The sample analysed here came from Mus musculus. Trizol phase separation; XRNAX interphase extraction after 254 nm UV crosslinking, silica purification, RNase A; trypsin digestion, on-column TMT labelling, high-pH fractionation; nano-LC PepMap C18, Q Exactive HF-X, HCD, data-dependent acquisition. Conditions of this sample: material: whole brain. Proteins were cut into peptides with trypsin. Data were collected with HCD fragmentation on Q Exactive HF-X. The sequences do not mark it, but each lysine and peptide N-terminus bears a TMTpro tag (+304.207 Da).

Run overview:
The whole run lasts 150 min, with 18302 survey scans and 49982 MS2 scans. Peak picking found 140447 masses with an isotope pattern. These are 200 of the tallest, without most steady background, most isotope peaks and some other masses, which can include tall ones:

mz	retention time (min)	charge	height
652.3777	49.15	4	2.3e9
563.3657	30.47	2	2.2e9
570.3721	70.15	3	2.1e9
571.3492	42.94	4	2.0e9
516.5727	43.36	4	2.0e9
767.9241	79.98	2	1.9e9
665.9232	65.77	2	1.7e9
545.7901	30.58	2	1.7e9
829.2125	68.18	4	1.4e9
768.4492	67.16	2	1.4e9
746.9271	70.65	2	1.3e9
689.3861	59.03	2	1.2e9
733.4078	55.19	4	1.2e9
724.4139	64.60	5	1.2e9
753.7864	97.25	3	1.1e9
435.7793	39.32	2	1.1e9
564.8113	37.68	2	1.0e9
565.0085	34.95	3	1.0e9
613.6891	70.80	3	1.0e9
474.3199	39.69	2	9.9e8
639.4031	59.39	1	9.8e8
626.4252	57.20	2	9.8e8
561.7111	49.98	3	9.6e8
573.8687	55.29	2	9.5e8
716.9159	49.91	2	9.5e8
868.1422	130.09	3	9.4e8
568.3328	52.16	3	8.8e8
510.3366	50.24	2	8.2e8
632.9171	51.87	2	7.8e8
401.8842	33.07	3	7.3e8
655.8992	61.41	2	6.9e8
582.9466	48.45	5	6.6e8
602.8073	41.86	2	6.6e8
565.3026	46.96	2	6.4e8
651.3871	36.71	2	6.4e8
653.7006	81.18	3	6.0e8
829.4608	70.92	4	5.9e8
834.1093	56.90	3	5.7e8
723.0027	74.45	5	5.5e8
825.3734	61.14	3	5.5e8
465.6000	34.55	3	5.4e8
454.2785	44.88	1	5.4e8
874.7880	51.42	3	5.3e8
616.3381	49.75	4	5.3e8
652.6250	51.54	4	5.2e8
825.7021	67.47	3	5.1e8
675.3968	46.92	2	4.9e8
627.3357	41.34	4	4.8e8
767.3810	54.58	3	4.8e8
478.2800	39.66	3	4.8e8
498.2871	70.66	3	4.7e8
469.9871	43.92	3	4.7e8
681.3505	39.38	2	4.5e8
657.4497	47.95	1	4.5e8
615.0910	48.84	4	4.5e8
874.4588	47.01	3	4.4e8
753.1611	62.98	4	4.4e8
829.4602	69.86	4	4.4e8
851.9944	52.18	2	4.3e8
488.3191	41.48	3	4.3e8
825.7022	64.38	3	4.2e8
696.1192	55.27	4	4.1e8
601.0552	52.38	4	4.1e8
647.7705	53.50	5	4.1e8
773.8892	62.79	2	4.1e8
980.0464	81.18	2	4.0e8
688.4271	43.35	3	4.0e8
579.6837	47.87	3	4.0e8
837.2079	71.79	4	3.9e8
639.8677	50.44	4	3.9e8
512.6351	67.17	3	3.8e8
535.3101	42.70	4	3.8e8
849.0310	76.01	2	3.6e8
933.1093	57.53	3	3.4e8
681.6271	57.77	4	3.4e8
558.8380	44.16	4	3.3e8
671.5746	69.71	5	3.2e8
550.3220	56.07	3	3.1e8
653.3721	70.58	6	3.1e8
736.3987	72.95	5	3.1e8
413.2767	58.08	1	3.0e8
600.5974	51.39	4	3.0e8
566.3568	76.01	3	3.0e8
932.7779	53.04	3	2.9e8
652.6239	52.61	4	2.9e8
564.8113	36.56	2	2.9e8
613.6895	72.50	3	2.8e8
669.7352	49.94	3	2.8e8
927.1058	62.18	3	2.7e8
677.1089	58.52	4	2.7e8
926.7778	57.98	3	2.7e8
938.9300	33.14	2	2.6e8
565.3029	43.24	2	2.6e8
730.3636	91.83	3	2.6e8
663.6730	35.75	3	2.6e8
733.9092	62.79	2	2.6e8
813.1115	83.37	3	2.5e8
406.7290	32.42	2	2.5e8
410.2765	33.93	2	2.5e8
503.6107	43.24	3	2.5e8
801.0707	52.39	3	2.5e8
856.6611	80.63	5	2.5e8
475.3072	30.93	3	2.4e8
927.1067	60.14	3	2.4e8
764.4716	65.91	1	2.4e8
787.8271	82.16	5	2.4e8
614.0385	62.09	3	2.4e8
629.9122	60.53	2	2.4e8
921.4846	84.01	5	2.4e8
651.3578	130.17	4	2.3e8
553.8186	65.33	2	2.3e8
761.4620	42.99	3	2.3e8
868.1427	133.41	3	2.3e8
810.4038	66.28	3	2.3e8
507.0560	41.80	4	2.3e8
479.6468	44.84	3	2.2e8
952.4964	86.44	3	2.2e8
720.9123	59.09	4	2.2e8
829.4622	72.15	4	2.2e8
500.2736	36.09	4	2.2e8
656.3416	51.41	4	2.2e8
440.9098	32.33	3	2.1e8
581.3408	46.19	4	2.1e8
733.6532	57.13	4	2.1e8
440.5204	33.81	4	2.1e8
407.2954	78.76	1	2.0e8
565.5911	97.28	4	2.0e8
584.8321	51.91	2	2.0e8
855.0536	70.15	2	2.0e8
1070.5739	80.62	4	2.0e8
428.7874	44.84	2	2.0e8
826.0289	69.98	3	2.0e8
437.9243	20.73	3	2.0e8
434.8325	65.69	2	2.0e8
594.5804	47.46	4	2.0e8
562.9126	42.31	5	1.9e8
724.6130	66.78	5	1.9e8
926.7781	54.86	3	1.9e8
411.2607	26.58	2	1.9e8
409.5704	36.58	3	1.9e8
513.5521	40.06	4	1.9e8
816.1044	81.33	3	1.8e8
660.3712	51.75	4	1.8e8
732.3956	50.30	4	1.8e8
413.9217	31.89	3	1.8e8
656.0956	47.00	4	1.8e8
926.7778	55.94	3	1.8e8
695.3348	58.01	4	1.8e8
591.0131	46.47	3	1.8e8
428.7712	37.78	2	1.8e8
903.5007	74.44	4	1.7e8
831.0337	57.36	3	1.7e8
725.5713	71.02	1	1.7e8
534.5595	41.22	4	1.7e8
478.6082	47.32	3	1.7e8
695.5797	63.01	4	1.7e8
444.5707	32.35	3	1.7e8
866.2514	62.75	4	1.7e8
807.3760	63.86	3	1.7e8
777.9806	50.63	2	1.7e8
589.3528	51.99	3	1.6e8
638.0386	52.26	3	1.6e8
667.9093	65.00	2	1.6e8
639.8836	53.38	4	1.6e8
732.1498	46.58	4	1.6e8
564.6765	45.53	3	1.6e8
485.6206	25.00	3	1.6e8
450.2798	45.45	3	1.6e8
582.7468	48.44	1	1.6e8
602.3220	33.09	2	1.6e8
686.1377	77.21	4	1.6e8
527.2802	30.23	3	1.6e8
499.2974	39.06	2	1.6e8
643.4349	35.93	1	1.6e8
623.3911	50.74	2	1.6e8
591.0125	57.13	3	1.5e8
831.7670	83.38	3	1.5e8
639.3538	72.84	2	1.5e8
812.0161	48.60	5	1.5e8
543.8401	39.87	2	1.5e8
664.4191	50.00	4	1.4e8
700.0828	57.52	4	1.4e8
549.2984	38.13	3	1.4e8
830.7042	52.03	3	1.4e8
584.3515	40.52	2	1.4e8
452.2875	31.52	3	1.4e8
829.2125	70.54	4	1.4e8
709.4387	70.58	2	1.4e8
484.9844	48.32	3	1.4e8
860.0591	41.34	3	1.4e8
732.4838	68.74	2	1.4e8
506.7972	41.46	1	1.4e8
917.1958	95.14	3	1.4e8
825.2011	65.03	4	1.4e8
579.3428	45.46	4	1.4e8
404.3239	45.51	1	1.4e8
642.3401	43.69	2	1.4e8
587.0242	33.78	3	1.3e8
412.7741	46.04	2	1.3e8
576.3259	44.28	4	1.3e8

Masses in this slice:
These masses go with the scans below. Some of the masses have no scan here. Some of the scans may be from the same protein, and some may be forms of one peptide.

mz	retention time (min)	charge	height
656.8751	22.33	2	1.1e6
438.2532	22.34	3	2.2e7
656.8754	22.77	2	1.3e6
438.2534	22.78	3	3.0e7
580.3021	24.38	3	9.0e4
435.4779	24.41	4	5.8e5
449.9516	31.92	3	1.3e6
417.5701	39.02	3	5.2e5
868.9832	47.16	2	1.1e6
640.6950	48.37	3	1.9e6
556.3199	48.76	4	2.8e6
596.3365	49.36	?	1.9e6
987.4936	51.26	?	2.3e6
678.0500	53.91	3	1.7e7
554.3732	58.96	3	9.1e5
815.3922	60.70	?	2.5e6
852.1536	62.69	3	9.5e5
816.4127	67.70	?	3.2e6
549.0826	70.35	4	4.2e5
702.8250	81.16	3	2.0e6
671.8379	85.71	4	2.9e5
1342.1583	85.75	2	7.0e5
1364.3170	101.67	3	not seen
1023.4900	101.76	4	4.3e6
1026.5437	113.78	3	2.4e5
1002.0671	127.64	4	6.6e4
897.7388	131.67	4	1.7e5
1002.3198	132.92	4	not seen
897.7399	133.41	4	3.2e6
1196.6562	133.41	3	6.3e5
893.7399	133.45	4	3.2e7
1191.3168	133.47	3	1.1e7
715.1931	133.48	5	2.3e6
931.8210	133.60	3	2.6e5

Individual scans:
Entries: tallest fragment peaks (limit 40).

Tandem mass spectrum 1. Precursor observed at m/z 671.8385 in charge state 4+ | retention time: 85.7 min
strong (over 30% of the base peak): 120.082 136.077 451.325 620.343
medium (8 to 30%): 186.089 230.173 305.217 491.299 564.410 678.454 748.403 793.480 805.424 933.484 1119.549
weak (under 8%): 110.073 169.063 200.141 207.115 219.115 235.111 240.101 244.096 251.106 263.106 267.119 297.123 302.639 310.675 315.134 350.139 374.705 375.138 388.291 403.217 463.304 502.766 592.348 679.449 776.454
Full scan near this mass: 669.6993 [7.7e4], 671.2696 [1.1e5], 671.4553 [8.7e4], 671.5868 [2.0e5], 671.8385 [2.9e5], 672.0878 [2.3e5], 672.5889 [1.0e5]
Fragment annotation:
| m/z | ion |
|---|---|
| 120.082 | imm F |
| 136.077 | imm Y |
| 186.089 | internal QG |
| 207.115 | internal SF-CO |
| 235.111 | internal SF |
| 244.096 | internal GAD |
| 263.106 | internal FD |
| 297.123 | internal EQG-H2O |
| 305.217 | cleaved tag |
| 315.134 | internal EQG |
| 350.139 | internal ADY |
| 375.138 | internal MGAD |
| 451.325 | y1 |
| 463.304 | a1 |
| 491.299 | b1 |
| 564.410 | y2 |
| 592.348 | a2 |
| 620.343 | b2 |
| 678.454 | y3 |
| 748.403 | b3 |
| 776.454 | y4-NH3 |
| 793.480 | y4 |
| 805.424 | b4 |
| 933.484 | b5 |
| 1119.549 | b7 |
Best match: WEQGQADYMGADSFDNIK isolated at M+1
Conf.: 99%

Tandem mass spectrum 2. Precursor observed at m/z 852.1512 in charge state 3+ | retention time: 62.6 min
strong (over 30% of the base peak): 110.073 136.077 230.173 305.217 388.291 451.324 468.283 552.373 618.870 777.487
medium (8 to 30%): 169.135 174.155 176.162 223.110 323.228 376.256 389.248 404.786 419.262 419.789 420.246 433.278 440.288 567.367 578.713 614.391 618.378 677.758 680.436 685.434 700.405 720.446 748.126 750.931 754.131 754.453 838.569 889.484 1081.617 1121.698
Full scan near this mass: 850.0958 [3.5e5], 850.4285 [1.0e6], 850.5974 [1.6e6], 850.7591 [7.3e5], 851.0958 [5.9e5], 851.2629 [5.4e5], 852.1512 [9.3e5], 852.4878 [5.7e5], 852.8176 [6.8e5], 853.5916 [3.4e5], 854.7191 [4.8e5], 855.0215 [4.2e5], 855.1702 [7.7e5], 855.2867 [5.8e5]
Fragment annotation:
| m/z | ion |
|---|---|
| 136.077 | imm Y |
| 305.217 | cleaved tag |
| 389.248 | y4++ |
| 419.789 | b2++ |
| 451.324 | y1 |
| 552.373 | y2 |
| 618.870 | b5++ |
| 680.436 | y3 |
| 700.405 | b6++ |
| 750.931 | b7++ |
| 777.487 | y4 |
| 838.569 | b2 |
| 889.484 | b9++ |
| 1121.698 | b4 |
Best match: TKPWN(+0.98)YTYNPQTK
Conf.: 95%

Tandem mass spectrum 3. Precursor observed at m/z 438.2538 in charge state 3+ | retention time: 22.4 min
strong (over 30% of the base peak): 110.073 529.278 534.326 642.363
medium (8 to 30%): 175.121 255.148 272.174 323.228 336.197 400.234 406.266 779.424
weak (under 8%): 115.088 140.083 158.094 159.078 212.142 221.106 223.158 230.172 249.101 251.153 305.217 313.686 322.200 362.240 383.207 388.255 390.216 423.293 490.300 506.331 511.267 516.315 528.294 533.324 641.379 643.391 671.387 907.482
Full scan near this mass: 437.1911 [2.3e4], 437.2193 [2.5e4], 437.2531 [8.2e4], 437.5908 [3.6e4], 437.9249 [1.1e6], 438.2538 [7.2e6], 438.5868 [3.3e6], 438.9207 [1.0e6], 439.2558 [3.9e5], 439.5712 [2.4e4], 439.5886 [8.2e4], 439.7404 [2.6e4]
Fragment annotation:
| m/z | ion |
|---|---|
| 110.073 | imm H |
| 158.094 | y1-NH3 |
| 175.121 | y1 |
| 223.158 | internal HI-CO |
| 251.153 | internal HI |
| 255.148 | y2-NH3 |
| 272.174 | y2 |
| 305.217 | cleaved tag |
| 336.197 | b3++ |
| 383.207 | y3-NH3 |
| 390.216 | y6++ |
| 400.234 | y3 |
| 406.266 | b1 |
| 506.331 | a2 |
| 511.267 | y4-H2O |
| 516.315 | b2-H2O |
| 529.278 | y4 |
| 534.326 | b2 |
| 642.363 | y5 |
| 643.391 | a3 |
| 671.387 | b3 |
| 779.424 | y6 |
| 907.482 | y7 |
Best match: TQHIQ(+0.98)QPR
Conf.: 98%

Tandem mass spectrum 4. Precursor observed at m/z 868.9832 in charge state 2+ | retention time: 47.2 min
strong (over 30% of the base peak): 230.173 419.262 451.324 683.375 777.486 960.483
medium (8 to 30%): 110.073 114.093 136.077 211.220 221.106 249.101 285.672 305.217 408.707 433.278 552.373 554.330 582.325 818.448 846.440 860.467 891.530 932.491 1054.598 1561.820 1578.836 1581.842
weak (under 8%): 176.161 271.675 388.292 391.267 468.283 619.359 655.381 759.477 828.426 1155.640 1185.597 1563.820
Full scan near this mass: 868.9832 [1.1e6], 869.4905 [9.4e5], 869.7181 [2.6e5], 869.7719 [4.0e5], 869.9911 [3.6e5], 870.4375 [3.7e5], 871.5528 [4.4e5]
Relative to scan 2, this peptide measures about 817.48 Da lighter. Recurring here: that scan's y1, y2 and y4.
Fragment annotation:
| m/z | ion |
|---|---|
| 136.077 | imm Y |
| 305.217 | cleaved tag |
| 391.267 | a1 |
| 419.262 | b1 |
| 451.324 | y1 |
| 552.373 | y2 |
| 554.330 | a2 |
| 582.325 | b2 |
| 655.381 | a3 |
| 683.375 | b3 |
| 759.477 | y4-H2O |
| 777.486 | y4 |
| 818.448 | a4 |
| 828.426 | b4-H2O |
| 846.440 | b4 |
| 860.467 | precursor-NH3++ |
| 891.530 | y5 |
| 932.491 | a5 |
| 960.483 | b5 |
| 1054.598 | y6 |
| 1155.640 | y7 |
| 1185.597 | b7 |
Best match: NYTYNPQTK
Conf.: 99%

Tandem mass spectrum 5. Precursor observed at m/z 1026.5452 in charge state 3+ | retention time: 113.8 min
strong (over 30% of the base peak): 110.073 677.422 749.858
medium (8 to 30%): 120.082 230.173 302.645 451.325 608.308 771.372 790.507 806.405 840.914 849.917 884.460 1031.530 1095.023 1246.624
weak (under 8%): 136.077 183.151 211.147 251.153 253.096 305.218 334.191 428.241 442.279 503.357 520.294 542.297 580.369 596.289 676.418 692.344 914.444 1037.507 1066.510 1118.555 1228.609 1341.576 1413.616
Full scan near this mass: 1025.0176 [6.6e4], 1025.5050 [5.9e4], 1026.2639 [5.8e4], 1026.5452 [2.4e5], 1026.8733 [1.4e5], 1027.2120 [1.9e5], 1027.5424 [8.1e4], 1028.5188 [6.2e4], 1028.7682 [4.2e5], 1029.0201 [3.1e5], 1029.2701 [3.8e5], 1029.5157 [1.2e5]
Fragment annotation:
| m/z | ion |
|---|---|
| 110.073 | imm H |
| 120.082 | imm F |
| 136.077 | imm Y |
| 183.151 | internal IP-CO |
| 211.147 | internal IP |
| 253.096 | internal HD |
| 305.218 | cleaved tag |
| 451.325 | y1 |
| 580.369 | y2 |
| 608.308 | b3 |
| 677.422 | y3 |
| 692.344 | b9++ |
| 749.858 | b10++ |
| 771.372 | b4 |
| 790.507 | y4 |
| 806.405 | b11++ |
| 840.914 | b12-H2O++ |
| 849.917 | b12++ |
| 884.460 | b5 |
| 914.444 | b13-H2O++ |
| 1031.530 | b6 |
| 1037.507 | b15++ |
| 1095.023 | b16++ |
| 1118.555 | b7 |
| 1228.609 | b8-H2O |
| 1246.624 | b8 |
Best match: GMDYLFSQHDLSFLDDVIPEK
Conf.: 99%

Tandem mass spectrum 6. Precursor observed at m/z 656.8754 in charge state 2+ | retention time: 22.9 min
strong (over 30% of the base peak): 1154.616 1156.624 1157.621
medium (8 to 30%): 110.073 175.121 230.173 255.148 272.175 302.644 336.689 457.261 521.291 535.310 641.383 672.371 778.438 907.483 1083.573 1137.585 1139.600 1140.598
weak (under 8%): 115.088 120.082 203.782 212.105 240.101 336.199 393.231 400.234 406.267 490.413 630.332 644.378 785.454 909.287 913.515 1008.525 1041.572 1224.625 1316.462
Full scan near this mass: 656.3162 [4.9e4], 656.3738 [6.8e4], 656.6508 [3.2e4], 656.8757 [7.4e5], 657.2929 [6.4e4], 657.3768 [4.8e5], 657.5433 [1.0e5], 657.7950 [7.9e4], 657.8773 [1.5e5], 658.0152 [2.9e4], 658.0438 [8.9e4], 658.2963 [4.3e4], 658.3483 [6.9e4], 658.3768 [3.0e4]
The same neutral mass as scan 3, in a different charge state and at about the same time. A modification may sit on another residue here, which would move the fragments between the two sites. Recurring here: that scan's b1, y1, y2, y3 and y7.
Fragment annotation:
| m/z | ion |
|---|---|
| 110.073 | imm H |
| 175.121 | y1 |
| 255.148 | y2-NH3 |
| 272.175 | y2 |
| 393.231 | b4++ |
| 400.234 | y3 |
| 406.267 | b1 |
| 457.261 | b5++ |
| 521.291 | b6++ |
| 535.310 | b2 |
| 641.383 | y5 |
| 644.378 | a3 |
| 672.371 | b3 |
| 778.438 | y6 |
| 785.454 | b4 |
| 907.483 | y7 |
| 913.515 | b5 |
| 1041.572 | b6 |
Best match: TQ(+0.98)HIQQPR
Conf.: 99%

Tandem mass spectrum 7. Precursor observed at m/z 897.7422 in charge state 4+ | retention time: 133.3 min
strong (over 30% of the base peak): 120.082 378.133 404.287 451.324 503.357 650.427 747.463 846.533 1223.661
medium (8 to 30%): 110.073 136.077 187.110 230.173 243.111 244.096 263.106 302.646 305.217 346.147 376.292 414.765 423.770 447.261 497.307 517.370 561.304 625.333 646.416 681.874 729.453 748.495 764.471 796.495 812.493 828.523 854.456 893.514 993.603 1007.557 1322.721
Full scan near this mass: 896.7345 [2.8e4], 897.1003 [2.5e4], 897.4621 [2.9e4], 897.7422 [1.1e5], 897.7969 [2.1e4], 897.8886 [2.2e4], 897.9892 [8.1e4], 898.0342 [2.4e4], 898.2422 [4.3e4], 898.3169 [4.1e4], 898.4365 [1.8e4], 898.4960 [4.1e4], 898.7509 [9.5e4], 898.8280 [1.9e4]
Fragment annotation:
| m/z | ion |
|---|---|
| 110.073 | imm H |
| 120.082 | imm F |
| 263.106 | internal FD |
| 305.217 | cleaved tag |
| 346.147 | internal MVD |
| 376.292 | a1 |
| 378.133 | internal FDD |
| 404.287 | b1 |
| 451.324 | y1 |
| 517.370 | b2 |
| 646.416 | b3 |
| 729.453 | b4-H2O |
| 747.463 | b4 |
| 748.495 | y4-CH4SO |
| 812.493 | y4 |
| 828.523 | b5-H2O |
| 846.533 | b5 |
| 854.456 | y13++ |
| 993.603 | b6 |
| 1223.661 | b8 |
| 1322.721 | b9 |
Best match: VLETVFDDVIMVDVLDSGDSAHLTLM(+15.99)K isolated at M+1
Conf.: 90%

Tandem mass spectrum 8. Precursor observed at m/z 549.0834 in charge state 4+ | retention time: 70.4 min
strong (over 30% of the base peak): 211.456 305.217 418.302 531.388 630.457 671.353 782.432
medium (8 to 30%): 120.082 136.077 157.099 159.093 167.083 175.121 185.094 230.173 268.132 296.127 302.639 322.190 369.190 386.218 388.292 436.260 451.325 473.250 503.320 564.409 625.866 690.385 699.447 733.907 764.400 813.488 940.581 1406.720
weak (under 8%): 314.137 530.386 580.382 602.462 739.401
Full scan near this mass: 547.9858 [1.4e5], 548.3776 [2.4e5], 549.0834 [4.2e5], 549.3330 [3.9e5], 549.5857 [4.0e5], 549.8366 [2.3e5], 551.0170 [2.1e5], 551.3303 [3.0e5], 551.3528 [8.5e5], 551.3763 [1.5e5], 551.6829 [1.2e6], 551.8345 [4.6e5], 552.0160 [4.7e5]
Fragment annotation:
| m/z | ion |
|---|---|
| 120.082 | imm F |
| 157.099 | internal PS-CO |
| 167.083 | internal PS-H2O |
| 175.121 | y1 |
| 185.094 | internal PS |
| 296.127 | internal PSE-H2O |
| 305.217 | cleaved tag |
| 314.137 | internal PSE |
| 369.190 | y3-NH3 |
| 386.218 | y3 |
| 418.302 | b1 |
| 473.250 | y4 |
| 531.388 | b2 |
| 580.382 | internal FK |
| 602.462 | a3 |
| 625.866 | y8++ |
| 630.457 | b3 |
| 671.353 | y6 |
| 690.385 | y9++ |
| 733.907 | y10++ |
| 782.432 | y11++ |
Best match: LIVPSEFKPTSPNR
Conf.: 99%

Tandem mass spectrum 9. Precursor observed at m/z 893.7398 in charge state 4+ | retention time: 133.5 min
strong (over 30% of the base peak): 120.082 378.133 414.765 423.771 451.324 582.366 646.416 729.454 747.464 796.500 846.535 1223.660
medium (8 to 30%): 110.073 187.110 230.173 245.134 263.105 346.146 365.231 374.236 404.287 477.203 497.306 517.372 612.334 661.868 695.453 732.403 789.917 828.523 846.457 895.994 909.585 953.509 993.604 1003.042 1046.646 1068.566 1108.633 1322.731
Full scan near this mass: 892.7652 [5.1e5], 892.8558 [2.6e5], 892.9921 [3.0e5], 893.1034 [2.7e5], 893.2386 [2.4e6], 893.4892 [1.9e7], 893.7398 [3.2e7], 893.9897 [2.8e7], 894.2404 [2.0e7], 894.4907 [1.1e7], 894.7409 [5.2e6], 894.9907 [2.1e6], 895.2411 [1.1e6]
Fragment annotation:
| m/z | ion |
|---|---|
| 110.073 | imm H |
| 120.082 | imm F |
| 245.134 | internal IM |
| 263.105 | internal FD |
| 346.146 | internal MVD |
| 378.133 | internal FDD |
| 404.287 | b1 |
| 451.324 | y1 |
| 477.203 | internal VFDD |
| 517.372 | b2 |
| 582.366 | y2 |
| 646.416 | b3 |
| 695.453 | y3 |
| 729.454 | b4-H2O |
| 732.403 | y11++ |
| 747.464 | b4 |
| 789.917 | y12++ |
| 796.500 | y4 |
| 828.523 | b5-H2O |
| 846.457 | y13++ |
| 846.535 | b5 |
| 895.994 | y14++ |
| 909.585 | y5 |
| 953.509 | y15++ |
| 993.604 | b6 |
| 1003.042 | y16++ |
| 1046.646 | y6 |
| 1068.566 | y17++ |
| 1108.633 | b7 |
| 1223.660 | b8 |
| 1322.731 | b9 |
Best match: VLETVFDDVIMVDVLDSGDSAHLTLMK isolated at M+1
Conf.: 99%

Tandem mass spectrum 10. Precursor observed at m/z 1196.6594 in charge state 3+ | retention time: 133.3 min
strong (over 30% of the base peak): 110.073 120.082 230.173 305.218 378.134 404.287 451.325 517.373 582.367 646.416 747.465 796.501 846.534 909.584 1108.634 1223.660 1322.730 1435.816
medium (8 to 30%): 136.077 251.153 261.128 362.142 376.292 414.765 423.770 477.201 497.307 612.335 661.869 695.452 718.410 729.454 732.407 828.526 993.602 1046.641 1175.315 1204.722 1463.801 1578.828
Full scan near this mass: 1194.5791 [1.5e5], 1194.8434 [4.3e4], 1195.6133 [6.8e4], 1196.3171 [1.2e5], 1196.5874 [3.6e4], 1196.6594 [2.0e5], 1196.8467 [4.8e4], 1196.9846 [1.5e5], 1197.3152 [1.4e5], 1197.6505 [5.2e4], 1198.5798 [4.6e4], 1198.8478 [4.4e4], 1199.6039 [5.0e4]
Fragment annotation:
| m/z | ion |
|---|---|
| 110.073 | imm H |
| 120.082 | imm F |
| 251.153 | internal HL |
| 261.128 | internal IM(+15.99) |
| 305.218 | cleaved tag |
| 362.142 | internal M(+15.99)VD |
| 376.292 | a1 |
| 378.134 | internal FDD |
| 404.287 | b1 |
| 451.325 | y1 |
| 477.201 | internal VFDD |
| 517.373 | b2 |
| 582.367 | y2 |
| 646.416 | b3 |
| 695.452 | y3 |
| 729.454 | b4-H2O |
| 732.407 | y11++ |
| 747.465 | b4 |
| 796.501 | y4 |
| 828.526 | b5-H2O |
| 846.534 | b5 |
| 909.584 | y5 |
| 993.602 | b6 |
| 1046.641 | y6 |
| 1108.634 | b7 |
| 1204.722 | y8 |
| 1223.660 | b8 |
| 1322.730 | b9 |
| 1435.816 | b10 |
| 1463.801 | y11 |
| 1578.828 | y12 |
Best match: VLETVFDDVIM(+15.99)VDVLDSGDSAHLTLMK isolated at M+1
Conf.: 90%

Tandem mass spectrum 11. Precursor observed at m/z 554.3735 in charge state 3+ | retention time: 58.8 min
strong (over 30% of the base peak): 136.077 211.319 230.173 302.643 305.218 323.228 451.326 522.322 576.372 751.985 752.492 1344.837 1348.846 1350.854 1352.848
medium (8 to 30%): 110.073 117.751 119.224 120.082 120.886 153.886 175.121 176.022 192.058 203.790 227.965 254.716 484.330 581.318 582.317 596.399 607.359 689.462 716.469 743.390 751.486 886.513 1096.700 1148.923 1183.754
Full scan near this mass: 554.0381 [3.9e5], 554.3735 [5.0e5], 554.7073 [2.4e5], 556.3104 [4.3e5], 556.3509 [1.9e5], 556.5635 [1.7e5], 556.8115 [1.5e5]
Fragment annotation: none made
Best match: unknown

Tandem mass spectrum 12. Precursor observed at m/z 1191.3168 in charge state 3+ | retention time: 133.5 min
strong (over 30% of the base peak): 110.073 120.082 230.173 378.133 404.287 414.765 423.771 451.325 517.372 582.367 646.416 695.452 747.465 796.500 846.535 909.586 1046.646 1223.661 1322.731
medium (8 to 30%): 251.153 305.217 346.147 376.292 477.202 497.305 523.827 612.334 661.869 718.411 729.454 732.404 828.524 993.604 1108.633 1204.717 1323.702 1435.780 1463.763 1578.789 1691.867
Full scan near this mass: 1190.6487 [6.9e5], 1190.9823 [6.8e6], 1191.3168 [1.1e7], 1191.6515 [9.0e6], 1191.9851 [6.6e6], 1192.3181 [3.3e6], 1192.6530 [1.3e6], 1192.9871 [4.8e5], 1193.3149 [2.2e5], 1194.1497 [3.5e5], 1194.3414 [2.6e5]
Fragment annotation:
| m/z | ion |
|---|---|
| 110.073 | imm H |
| 120.082 | imm F |
| 251.153 | internal HL |
| 305.217 | cleaved tag |
| 346.147 | internal MVD |
| 376.292 | a1 |
| 378.133 | internal FDD |
| 404.287 | b1 |
| 451.325 | y1 |
| 477.202 | internal VFDD |
| 517.372 | b2 |
| 523.827 | y6++ |
| 582.367 | y2 |
| 646.416 | b3 |
| 695.452 | y3 |
| 729.454 | b4-H2O |
| 732.404 | y11++ |
| 747.465 | b4 |
| 796.500 | y4 |
| 828.524 | b5-H2O |
| 846.535 | b5 |
| 909.586 | y5 |
| 993.604 | b6 |
| 1046.646 | y6 |
| 1108.633 | b7 |
| 1204.717 | y8 |
| 1223.661 | b8 |
| 1322.731 | b9 |
Best match: VLETVFDDVIMVDVLDSGDSAHLTLMK isolated at M+1
Conf.: 99%

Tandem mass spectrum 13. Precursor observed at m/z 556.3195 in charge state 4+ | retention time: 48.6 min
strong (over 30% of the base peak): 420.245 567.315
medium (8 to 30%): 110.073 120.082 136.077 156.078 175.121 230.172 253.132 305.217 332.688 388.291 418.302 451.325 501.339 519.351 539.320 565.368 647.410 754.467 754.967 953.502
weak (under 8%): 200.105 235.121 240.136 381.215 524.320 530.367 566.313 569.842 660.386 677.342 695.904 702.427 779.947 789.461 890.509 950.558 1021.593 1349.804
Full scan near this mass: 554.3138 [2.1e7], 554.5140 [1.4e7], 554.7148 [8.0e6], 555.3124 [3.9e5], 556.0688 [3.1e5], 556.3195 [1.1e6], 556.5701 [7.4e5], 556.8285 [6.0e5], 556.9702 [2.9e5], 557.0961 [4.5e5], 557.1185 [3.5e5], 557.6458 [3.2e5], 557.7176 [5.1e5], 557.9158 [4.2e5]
Fragment annotation:
| m/z | ion |
|---|---|
| 110.073 | imm H |
| 120.082 | imm F |
| 156.078 | y1 |
| 200.105 | internal AQ |
| 235.121 | y2-H2O |
| 240.136 | internal PAA |
| 253.132 | y2 |
| 305.217 | cleaved tag |
| 420.245 | b1 |
| 530.367 | internal KP |
| 539.320 | a2 |
| 567.315 | b2 |
| 660.386 | y9++ |
| 695.904 | y10++ |
| 779.947 | y12++ |
| 950.558 | y5 |
| 1021.593 | y6 |
Best match: DFPPAAAQVAHQKPH
Conf.: 99%

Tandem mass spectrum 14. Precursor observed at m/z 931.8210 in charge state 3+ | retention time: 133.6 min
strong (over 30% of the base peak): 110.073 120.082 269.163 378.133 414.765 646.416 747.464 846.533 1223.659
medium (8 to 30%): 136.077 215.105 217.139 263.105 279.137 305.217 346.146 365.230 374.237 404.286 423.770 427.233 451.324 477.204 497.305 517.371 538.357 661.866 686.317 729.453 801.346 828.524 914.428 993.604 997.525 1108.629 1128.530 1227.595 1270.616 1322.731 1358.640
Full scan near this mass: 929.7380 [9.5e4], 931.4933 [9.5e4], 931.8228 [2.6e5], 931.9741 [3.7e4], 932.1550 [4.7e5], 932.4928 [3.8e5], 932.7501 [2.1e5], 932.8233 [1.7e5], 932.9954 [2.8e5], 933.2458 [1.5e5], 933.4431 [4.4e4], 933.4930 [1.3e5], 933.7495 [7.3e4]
Fragment annotation:
| m/z | ion |
|---|---|
| 110.073 | imm H |
| 120.082 | imm F |
| 215.105 | internal DV |
| 263.105 | internal FD |
| 269.163 | y2 |
| 305.217 | cleaved tag |
| 346.146 | internal MVD |
| 378.133 | internal FDD |
| 404.286 | b1 |
| 427.233 | y4 |
| 477.204 | internal VFDD |
| 517.371 | b2 |
| 646.416 | b3 |
| 686.317 | y7 |
| 729.453 | b4-H2O |
| 747.464 | b4 |
| 801.346 | y8 |
| 828.524 | b5-H2O |
| 846.533 | b5 |
| 914.428 | y9 |
| 993.604 | b6 |
| 1108.629 | b7 |
| 1128.530 | y11 |
| 1223.659 | b8 |
| 1227.595 | y12 |
| 1322.731 | b9 |
| 1358.640 | y13 |
Best match: VLETVFDDVIMVDVLDSGDSAHL
Conf.: 99%

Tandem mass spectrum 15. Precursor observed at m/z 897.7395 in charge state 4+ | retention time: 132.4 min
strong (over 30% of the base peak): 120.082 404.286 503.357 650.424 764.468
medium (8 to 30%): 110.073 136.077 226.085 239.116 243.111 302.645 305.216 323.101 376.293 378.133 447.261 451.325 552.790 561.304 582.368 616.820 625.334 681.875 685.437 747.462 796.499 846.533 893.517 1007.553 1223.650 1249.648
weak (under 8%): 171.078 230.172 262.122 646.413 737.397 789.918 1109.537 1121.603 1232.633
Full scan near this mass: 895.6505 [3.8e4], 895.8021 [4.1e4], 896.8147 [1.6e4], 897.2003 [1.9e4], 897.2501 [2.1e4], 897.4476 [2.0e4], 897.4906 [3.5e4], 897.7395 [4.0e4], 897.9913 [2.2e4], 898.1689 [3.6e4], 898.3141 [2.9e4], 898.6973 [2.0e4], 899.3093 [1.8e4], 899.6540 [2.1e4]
Fragment annotation:
| m/z | ion |
|---|---|
| 110.073 | imm H |
| 120.082 | imm F |
| 305.216 | cleaved tag |
| 376.293 | a1 |
| 378.133 | internal FDD |
| 404.286 | b1 |
| 451.325 | y1 |
| 582.368 | y2 |
| 646.413 | b3 |
| 747.462 | b4 |
| 789.918 | y12++ |
| 796.499 | y4 |
| 846.533 | b5 |
| 1223.650 | b8 |
Best match: VLETVFDDVIM(+15.99)VDVLDSGDSAHLTLMK isolated at M+1
Conf.: 90%

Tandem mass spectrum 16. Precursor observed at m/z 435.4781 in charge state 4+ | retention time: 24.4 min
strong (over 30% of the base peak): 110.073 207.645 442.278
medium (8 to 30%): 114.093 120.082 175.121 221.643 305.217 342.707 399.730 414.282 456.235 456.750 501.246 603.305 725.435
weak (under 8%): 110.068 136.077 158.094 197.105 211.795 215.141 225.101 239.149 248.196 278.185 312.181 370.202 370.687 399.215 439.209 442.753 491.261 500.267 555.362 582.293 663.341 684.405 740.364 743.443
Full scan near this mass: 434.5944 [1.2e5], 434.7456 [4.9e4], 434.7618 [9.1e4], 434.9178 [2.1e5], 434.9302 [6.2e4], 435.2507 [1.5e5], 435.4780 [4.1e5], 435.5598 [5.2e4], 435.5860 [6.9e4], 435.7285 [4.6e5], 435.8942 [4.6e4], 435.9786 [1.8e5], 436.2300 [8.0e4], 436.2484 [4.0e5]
Fragment annotation:
| m/z | ion |
|---|---|
| 110.073 | imm H |
| 120.082 | imm F |
| 158.094 | y1-NH3 |
| 175.121 | y1 |
| 197.105 | internal SH-CO |
| 221.643 | b1++ |
| 225.101 | internal SH |
| 278.185 | b2++ |
| 305.217 | cleaved tag |
| 312.181 | y2 |
| 342.707 | b3++ |
| 370.687 | y6++ |
| 399.215 | y3 |
| 399.730 | b4++ |
| 414.282 | a1 |
| 439.209 | y4-NH3 |
| 442.278 | b1 |
| 456.235 | y4 |
| 456.750 | b5++ |
| 491.261 | b6-H2O++ |
| 500.267 | b6++ |
| 555.362 | b2 |
| 603.305 | y5 |
| 684.405 | b3 |
| 740.364 | y6 |
Best match: HLENNSHFGSHR
Conf.: 99%

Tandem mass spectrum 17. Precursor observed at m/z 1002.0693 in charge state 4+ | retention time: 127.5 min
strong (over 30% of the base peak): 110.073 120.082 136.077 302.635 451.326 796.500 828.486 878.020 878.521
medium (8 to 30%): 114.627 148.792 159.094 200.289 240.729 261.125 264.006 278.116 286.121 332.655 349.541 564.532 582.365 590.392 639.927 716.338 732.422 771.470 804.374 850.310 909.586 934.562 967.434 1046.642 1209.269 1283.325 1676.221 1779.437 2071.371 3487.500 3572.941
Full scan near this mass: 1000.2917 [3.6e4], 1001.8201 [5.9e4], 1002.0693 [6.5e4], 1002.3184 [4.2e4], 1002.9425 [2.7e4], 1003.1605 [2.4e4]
Fragment annotation:
| m/z | ion |
|---|---|
| 110.073 | imm H |
| 120.082 | imm F |
| 451.326 | y1 |
| 582.365 | y2 |
| 590.392 | b5++ |
| 639.927 | b6++ |
| 796.500 | y4 |
| 828.486 | b9++ |
| 878.020 | b10++ |
| 878.521 | b10++ iso1 |
| 909.586 | y5 |
| 934.562 | b11++ |
| 1046.642 | y6 |
Best match: KVLETVFDDVIMVDVLDSGDSAHLTLMK isolated at M+2
Conf.: 90%

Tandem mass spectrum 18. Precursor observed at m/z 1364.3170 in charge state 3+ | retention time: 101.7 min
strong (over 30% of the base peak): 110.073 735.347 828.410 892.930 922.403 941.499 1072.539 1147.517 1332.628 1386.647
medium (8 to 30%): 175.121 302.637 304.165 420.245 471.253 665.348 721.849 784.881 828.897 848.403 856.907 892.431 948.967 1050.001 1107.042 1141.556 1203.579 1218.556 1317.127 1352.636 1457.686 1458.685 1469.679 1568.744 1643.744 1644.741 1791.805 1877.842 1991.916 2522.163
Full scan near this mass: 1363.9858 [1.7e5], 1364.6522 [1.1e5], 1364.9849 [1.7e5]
Fragment annotation:
| m/z | ion |
|---|---|
| 110.073 | imm H |
| 175.121 | y1 |
| 304.165 | y2 |
| 420.245 | b1 |
| 665.348 | b4 |
| 735.347 | b10++ |
| 784.881 | b11++ |
| 828.410 | b5 |
| 856.907 | b13++ |
| 892.431 | b14++ |
| 892.930 | b14++ iso1 |
| 922.403 | y8 |
| 941.499 | b6 |
| 948.967 | b15++ |
| 1050.001 | b17++ |
| 1072.539 | b7 |
| 1147.517 | y10 |
| 1203.579 | b8 |
| 1218.556 | y11 |
| 1332.628 | b9 |
| 1386.647 | y13 |
| 1457.686 | y14 |
| 1458.685 | y14 iso1 |
| 1469.679 | b10 |
| 1568.744 | b11 |
| 1643.744 | y16 |
| 1644.741 | y16 iso1 |
| 1877.842 | y18 |
Best match: DASSYLMMEHVSGALSDLSFGEAPAAPQPSMSSEER isolated at M+2
Conf.: 99%

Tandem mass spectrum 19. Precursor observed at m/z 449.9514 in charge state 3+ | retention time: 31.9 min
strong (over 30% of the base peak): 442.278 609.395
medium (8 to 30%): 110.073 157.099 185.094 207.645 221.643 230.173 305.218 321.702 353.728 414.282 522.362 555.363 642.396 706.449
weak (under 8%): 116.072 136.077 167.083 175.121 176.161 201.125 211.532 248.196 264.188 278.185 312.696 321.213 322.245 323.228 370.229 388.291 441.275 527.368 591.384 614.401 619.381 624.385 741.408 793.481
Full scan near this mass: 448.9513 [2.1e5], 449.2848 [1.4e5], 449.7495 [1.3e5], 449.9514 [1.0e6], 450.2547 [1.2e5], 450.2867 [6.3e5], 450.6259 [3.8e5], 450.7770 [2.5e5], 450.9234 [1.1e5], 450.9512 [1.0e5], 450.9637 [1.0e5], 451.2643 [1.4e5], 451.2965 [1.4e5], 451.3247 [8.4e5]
Fragment annotation:
| m/z | ion |
|---|---|
| 110.073 | imm H |
| 157.099 | internal SP-CO |
| 167.083 | internal SP-H2O |
| 185.094 | internal SP |
| 201.125 | internal IS |
| 221.643 | b1++ |
| 278.185 | b2++ |
| 305.218 | cleaved tag |
| 312.696 | b3-H2O++ |
| 321.702 | b3++ |
| 353.728 | y4++ |
| 370.229 | b4++ |
| 414.282 | a1 |
| 442.278 | b1 |
| 522.362 | y2 |
| 527.368 | a2 |
| 555.363 | b2 |
| 591.384 | y3-H2O |
| 609.395 | y3 |
| 614.401 | a3 |
| 624.385 | b3-H2O |
| 642.396 | b3 |
| 706.449 | y4 |
| 793.481 | y5 |
Best match: HISPSAK
Conf.: 95%

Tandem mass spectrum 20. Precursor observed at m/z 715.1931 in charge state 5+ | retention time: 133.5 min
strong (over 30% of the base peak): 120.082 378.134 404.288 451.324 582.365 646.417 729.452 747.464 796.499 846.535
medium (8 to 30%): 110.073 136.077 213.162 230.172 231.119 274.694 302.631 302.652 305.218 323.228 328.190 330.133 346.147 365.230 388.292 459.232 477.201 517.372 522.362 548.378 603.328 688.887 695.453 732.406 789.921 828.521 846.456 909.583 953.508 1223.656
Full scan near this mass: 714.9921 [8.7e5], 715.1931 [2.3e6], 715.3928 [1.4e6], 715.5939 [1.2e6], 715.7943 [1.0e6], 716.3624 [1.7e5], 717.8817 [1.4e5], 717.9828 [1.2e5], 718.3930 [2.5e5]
Fragment annotation:
| m/z | ion |
|---|---|
| 110.073 | imm H |
| 120.082 | imm F |
| 213.162 | internal VI |
| 231.119 | internal MV |
| 305.218 | cleaved tag |
| 328.190 | internal DVI |
| 330.133 | internal DDV |
| 346.147 | internal MVD |
| 378.134 | internal FDD |
| 404.288 | b1 |
| 451.324 | y1 |
| 459.232 | internal DVIM |
| 477.201 | internal VFDD |
| 517.372 | b2 |
| 582.365 | y2 |
| 646.417 | b3 |
| 688.887 | y10++ |
| 695.453 | y3 |
| 729.452 | b4-H2O |
| 732.406 | y11++ |
| 747.464 | b4 |
| 789.921 | y12++ |
| 796.499 | y4 |
| 828.521 | b5-H2O |
| 846.456 | y13++ |
| 846.535 | b5 |
| 909.583 | y5 |
| 953.508 | y15++ |
| 1223.656 | b8 |
Best match: VLETVFDDVIMVDVLDSGDSAHLTLMK isolated at M+1
Conf.: 99%

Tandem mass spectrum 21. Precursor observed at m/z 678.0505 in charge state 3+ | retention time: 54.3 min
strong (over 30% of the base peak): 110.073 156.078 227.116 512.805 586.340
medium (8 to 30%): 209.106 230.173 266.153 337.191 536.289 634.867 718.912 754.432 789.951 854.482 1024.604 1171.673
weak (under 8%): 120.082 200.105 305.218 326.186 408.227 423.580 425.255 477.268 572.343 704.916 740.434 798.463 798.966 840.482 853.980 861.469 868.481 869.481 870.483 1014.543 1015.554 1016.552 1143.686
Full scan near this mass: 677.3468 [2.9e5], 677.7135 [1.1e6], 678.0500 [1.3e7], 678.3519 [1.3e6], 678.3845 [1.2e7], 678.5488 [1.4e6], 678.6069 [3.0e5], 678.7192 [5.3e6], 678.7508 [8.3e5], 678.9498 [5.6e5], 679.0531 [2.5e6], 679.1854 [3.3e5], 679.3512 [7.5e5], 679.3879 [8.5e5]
Fragment annotation:
| m/z | ion |
|---|---|
| 110.073 | imm H |
| 120.082 | imm F |
| 156.078 | y1 |
| 200.105 | internal AQ |
| 209.106 | y2-H2O |
| 227.116 | y2 |
| 266.153 | internal PPA |
| 305.218 | cleaved tag |
| 326.186 | y3 |
| 337.191 | internal PPAA |
| 408.227 | internal PPAAA |
| 477.268 | b2 |
| 512.805 | b4++ |
| 536.289 | internal PPAAAQ |
| 586.340 | b5++ |
| 634.867 | b6++ |
| 718.912 | b8++ |
| 754.432 | b9++ |
| 789.951 | b10++ |
| 853.980 | b11++ |
| 854.482 | b11++ iso1 |
| 861.469 | y9 |
| 1024.604 | b4 |
| 1171.673 | b5 |
Best match: GDKDFPPAAAQVAH
Conf.: 99%

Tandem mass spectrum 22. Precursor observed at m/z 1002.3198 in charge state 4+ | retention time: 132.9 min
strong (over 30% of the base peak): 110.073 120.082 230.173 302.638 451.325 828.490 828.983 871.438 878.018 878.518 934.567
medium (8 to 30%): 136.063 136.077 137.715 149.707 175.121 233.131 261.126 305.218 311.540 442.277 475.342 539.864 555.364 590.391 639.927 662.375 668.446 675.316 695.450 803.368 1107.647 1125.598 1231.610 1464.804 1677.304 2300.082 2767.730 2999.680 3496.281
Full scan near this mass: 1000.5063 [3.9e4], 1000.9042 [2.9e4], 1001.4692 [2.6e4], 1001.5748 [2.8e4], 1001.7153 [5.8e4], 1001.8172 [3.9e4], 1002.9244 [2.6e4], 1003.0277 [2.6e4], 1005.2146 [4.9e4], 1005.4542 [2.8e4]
Fragment annotation:
| m/z | ion |
|---|---|
| 110.073 | imm H |
| 120.082 | imm F |
| 305.218 | cleaved tag |
| 451.325 | y1 |
| 475.342 | b3++ |
| 539.864 | b4++ |
| 590.391 | b5++ |
| 639.927 | b6++ |
| 695.450 | y3 |
| 828.490 | b9++ |
| 878.018 | b10++ |
| 878.518 | b10++ iso1 |
| 934.567 | b11++ |
Best match: KVLETVFDDVIMVDVLDSGDSAHLTLMK isolated at M+3
Conf.: 90%

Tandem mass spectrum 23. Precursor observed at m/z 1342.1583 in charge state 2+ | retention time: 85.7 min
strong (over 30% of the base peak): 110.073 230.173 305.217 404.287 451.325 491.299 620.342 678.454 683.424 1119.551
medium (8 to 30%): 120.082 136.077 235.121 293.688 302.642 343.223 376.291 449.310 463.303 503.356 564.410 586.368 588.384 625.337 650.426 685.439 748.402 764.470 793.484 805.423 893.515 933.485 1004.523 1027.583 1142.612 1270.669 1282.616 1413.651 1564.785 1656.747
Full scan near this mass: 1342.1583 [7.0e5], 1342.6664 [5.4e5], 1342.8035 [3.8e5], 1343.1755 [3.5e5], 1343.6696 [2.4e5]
Fragment annotation:
| m/z | ion |
|---|---|
| 120.082 | imm F |
| 136.077 | imm Y |
| 305.217 | cleaved tag |
| 451.325 | y1 |
| 463.303 | a1 |
| 491.299 | b1 |
| 564.410 | y2 |
| 620.342 | b2 |
| 678.454 | y3 |
| 748.402 | b3 |
| 793.484 | y4 |
| 805.423 | b4 |
| 933.485 | b5 |
| 1004.523 | b6 |
| 1027.583 | y6 |
| 1119.551 | b7 |
| 1142.612 | y7 |
| 1270.669 | y9 |
| 1282.616 | b8 |
| 1413.651 | b9 |
| 1564.785 | y11 |
| 1656.747 | b12 |
Best match: WEQGQADYMGADSFDNIK
Conf.: 90%

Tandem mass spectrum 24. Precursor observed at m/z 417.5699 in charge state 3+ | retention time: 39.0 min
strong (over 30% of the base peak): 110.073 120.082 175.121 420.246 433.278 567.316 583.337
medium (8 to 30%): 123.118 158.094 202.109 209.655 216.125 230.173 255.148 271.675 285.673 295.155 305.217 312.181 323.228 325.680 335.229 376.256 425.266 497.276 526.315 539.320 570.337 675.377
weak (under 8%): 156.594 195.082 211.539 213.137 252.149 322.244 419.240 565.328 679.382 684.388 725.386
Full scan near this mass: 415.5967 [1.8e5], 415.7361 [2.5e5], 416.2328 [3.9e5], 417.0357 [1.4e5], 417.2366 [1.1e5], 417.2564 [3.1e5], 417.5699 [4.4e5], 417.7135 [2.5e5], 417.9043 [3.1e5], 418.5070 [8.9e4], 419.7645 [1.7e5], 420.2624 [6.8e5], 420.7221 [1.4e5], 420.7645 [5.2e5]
Fragment annotation:
| m/z | ion |
|---|---|
| 110.073 | imm H |
| 120.082 | imm F |
| 156.594 | y2++ |
| 158.094 | y1-NH3 |
| 175.121 | y1 |
| 213.137 | y3++ |
| 255.148 | y4-NH3++ |
| 295.155 | y2-NH3 |
| 305.217 | cleaved tag |
| 312.181 | y2 |
| 420.246 | b1 |
| 425.266 | y3 |
| 526.315 | y4 |
| 539.320 | a2 |
| 565.328 | y5-H2O |
| 567.316 | b2 |
| 583.337 | y5 |
| 684.388 | y6 |
| 725.386 | b4 |
Best match: DFTGTIHR
Conf.: 99%

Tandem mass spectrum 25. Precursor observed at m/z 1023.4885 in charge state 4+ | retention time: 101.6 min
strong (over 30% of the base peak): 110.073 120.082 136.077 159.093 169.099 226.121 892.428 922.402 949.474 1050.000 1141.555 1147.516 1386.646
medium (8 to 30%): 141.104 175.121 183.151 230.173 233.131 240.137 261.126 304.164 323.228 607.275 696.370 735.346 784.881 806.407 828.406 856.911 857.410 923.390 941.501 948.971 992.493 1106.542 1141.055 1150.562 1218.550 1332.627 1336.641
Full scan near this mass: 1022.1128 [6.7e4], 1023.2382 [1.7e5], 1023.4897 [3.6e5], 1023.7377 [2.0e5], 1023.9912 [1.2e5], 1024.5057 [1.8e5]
Fragment annotation:
| m/z | ion |
|---|---|
| 110.073 | imm H |
| 120.082 | imm F |
| 136.077 | imm Y |
| 141.104 | internal AP-CO |
| 169.099 | internal AP |
| 175.121 | y1 |
| 226.121 | internal PQ |
| 240.137 | internal APA |
| 304.164 | y2 |
| 607.275 | y5 |
| 735.346 | b10++ |
| 784.881 | b11++ |
| 828.406 | b5 |
| 856.911 | b13++ |
| 857.410 | b13++ iso1 |
| 892.428 | b14++ |
| 922.402 | y8 |
| 941.501 | b6 |
| 948.971 | b15++ |
| 949.474 | b15++ iso1 |
| 992.493 | b16++ |
| 1050.000 | b17++ |
| 1106.542 | b18++ |
| 1141.055 | b19-H2O++ |
| 1141.555 | b19-H2O++ iso1 |
| 1147.516 | y10 |
| 1218.550 | y11 |
| 1332.627 | b9 |
| 1386.646 | y13 |
Best match: DASSYLMMEHVSGALSDLSFGEAPAAPQPSMSSEER isolated at M+2
Conf.: 99%

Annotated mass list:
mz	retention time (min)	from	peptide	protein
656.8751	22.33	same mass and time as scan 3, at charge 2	TQHIQ(+0.98)QPR	Dap
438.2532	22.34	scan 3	TQHIQ(+0.98)QPR	Dap
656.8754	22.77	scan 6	TQ(+0.98)HIQQPR	Dap
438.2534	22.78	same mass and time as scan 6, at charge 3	TQ(+0.98)HIQQPR	Dap
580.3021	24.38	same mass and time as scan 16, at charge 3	HLENNSHFGSHR	Dhx9
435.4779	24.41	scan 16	HLENNSHFGSHR	Dhx9
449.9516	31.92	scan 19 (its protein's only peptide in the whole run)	HISPSAK	Negr1 (rests on one peptide)
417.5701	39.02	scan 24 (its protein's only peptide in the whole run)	DFTGTIHR	Kcna1 (rests on one peptide)
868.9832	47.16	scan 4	NYTYNPQTK	Gyg1
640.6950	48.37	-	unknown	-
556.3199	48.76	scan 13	DFPPAAAQVAHQKPH	Dap
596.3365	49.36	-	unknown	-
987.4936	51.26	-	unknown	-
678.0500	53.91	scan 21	GDKDFPPAAAQVAH	Dap
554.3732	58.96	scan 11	unknown	-
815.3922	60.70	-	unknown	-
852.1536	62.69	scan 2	TKPWN(+0.98)YTYNPQTK	Gyg1
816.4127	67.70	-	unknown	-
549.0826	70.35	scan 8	LIVPSEFKPTSPNR	Slc4a4
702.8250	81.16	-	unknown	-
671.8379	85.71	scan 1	WEQGQADYMGADSFDNIK isolated at M+1	Gyg1
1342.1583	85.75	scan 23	WEQGQADYMGADSFDNIK	Gyg1
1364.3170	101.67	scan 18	DASSYLMMEHVSGALSDLSFGEAPAAPQPSMSSEER isolated at M+2	Gyg1
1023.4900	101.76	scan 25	DASSYLMMEHVSGALSDLSFGEAPAAPQPSMSSEER isolated at M+2	Gyg1
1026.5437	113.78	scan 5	GMDYLFSQHDLSFLDDVIPEK	Slc4a4
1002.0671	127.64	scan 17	KVLETVFDDVIMVDVLDSGDSAHLTLMK isolated at M+2	Gyg1
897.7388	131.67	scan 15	VLETVFDDVIM(+15.99)VDVLDSGDSAHLTLMK isolated at M+1	Gyg1
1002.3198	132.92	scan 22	KVLETVFDDVIMVDVLDSGDSAHLTLMK isolated at M+3	Gyg1
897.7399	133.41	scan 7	VLETVFDDVIMVDVLDSGDSAHLTLM(+15.99)K isolated at M+1	Gyg1
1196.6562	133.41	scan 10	VLETVFDDVIM(+15.99)VDVLDSGDSAHLTLMK isolated at M+1	Gyg1
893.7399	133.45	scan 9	VLETVFDDVIMVDVLDSGDSAHLTLMK isolated at M+1	Gyg1
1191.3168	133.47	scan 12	VLETVFDDVIMVDVLDSGDSAHLTLMK isolated at M+1	Gyg1
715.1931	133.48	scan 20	VLETVFDDVIMVDVLDSGDSAHLTLMK isolated at M+1	Gyg1
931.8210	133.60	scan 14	VLETVFDDVIMVDVLDSGDSAHL	Gyg1

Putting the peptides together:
- Scans 1, 2, 4, 7, 9, 10, 12, 14, 15, 17, 18, 20, 22, 23 and 25: 7 peptides of Glycogenin-1 (Gyg1, Q9R062). These scans cover residues 49-76, 217-229, 269-304 and 308-325 of its 333 residues.
- Scans 3, 6, 13 and 21: 3 peptides of Death-associated protein 1 (Dap, Q91XC8). These scans cover residues 66-83 and 94-101 of its 102 residues.
- Scans 5 and 8: 2 peptides of Electrogenic sodium bicarbonate cotransporter 1 (Slc4a4, O88343). These scans cover residues 753-766 and 989-1009 of its 1079 residues.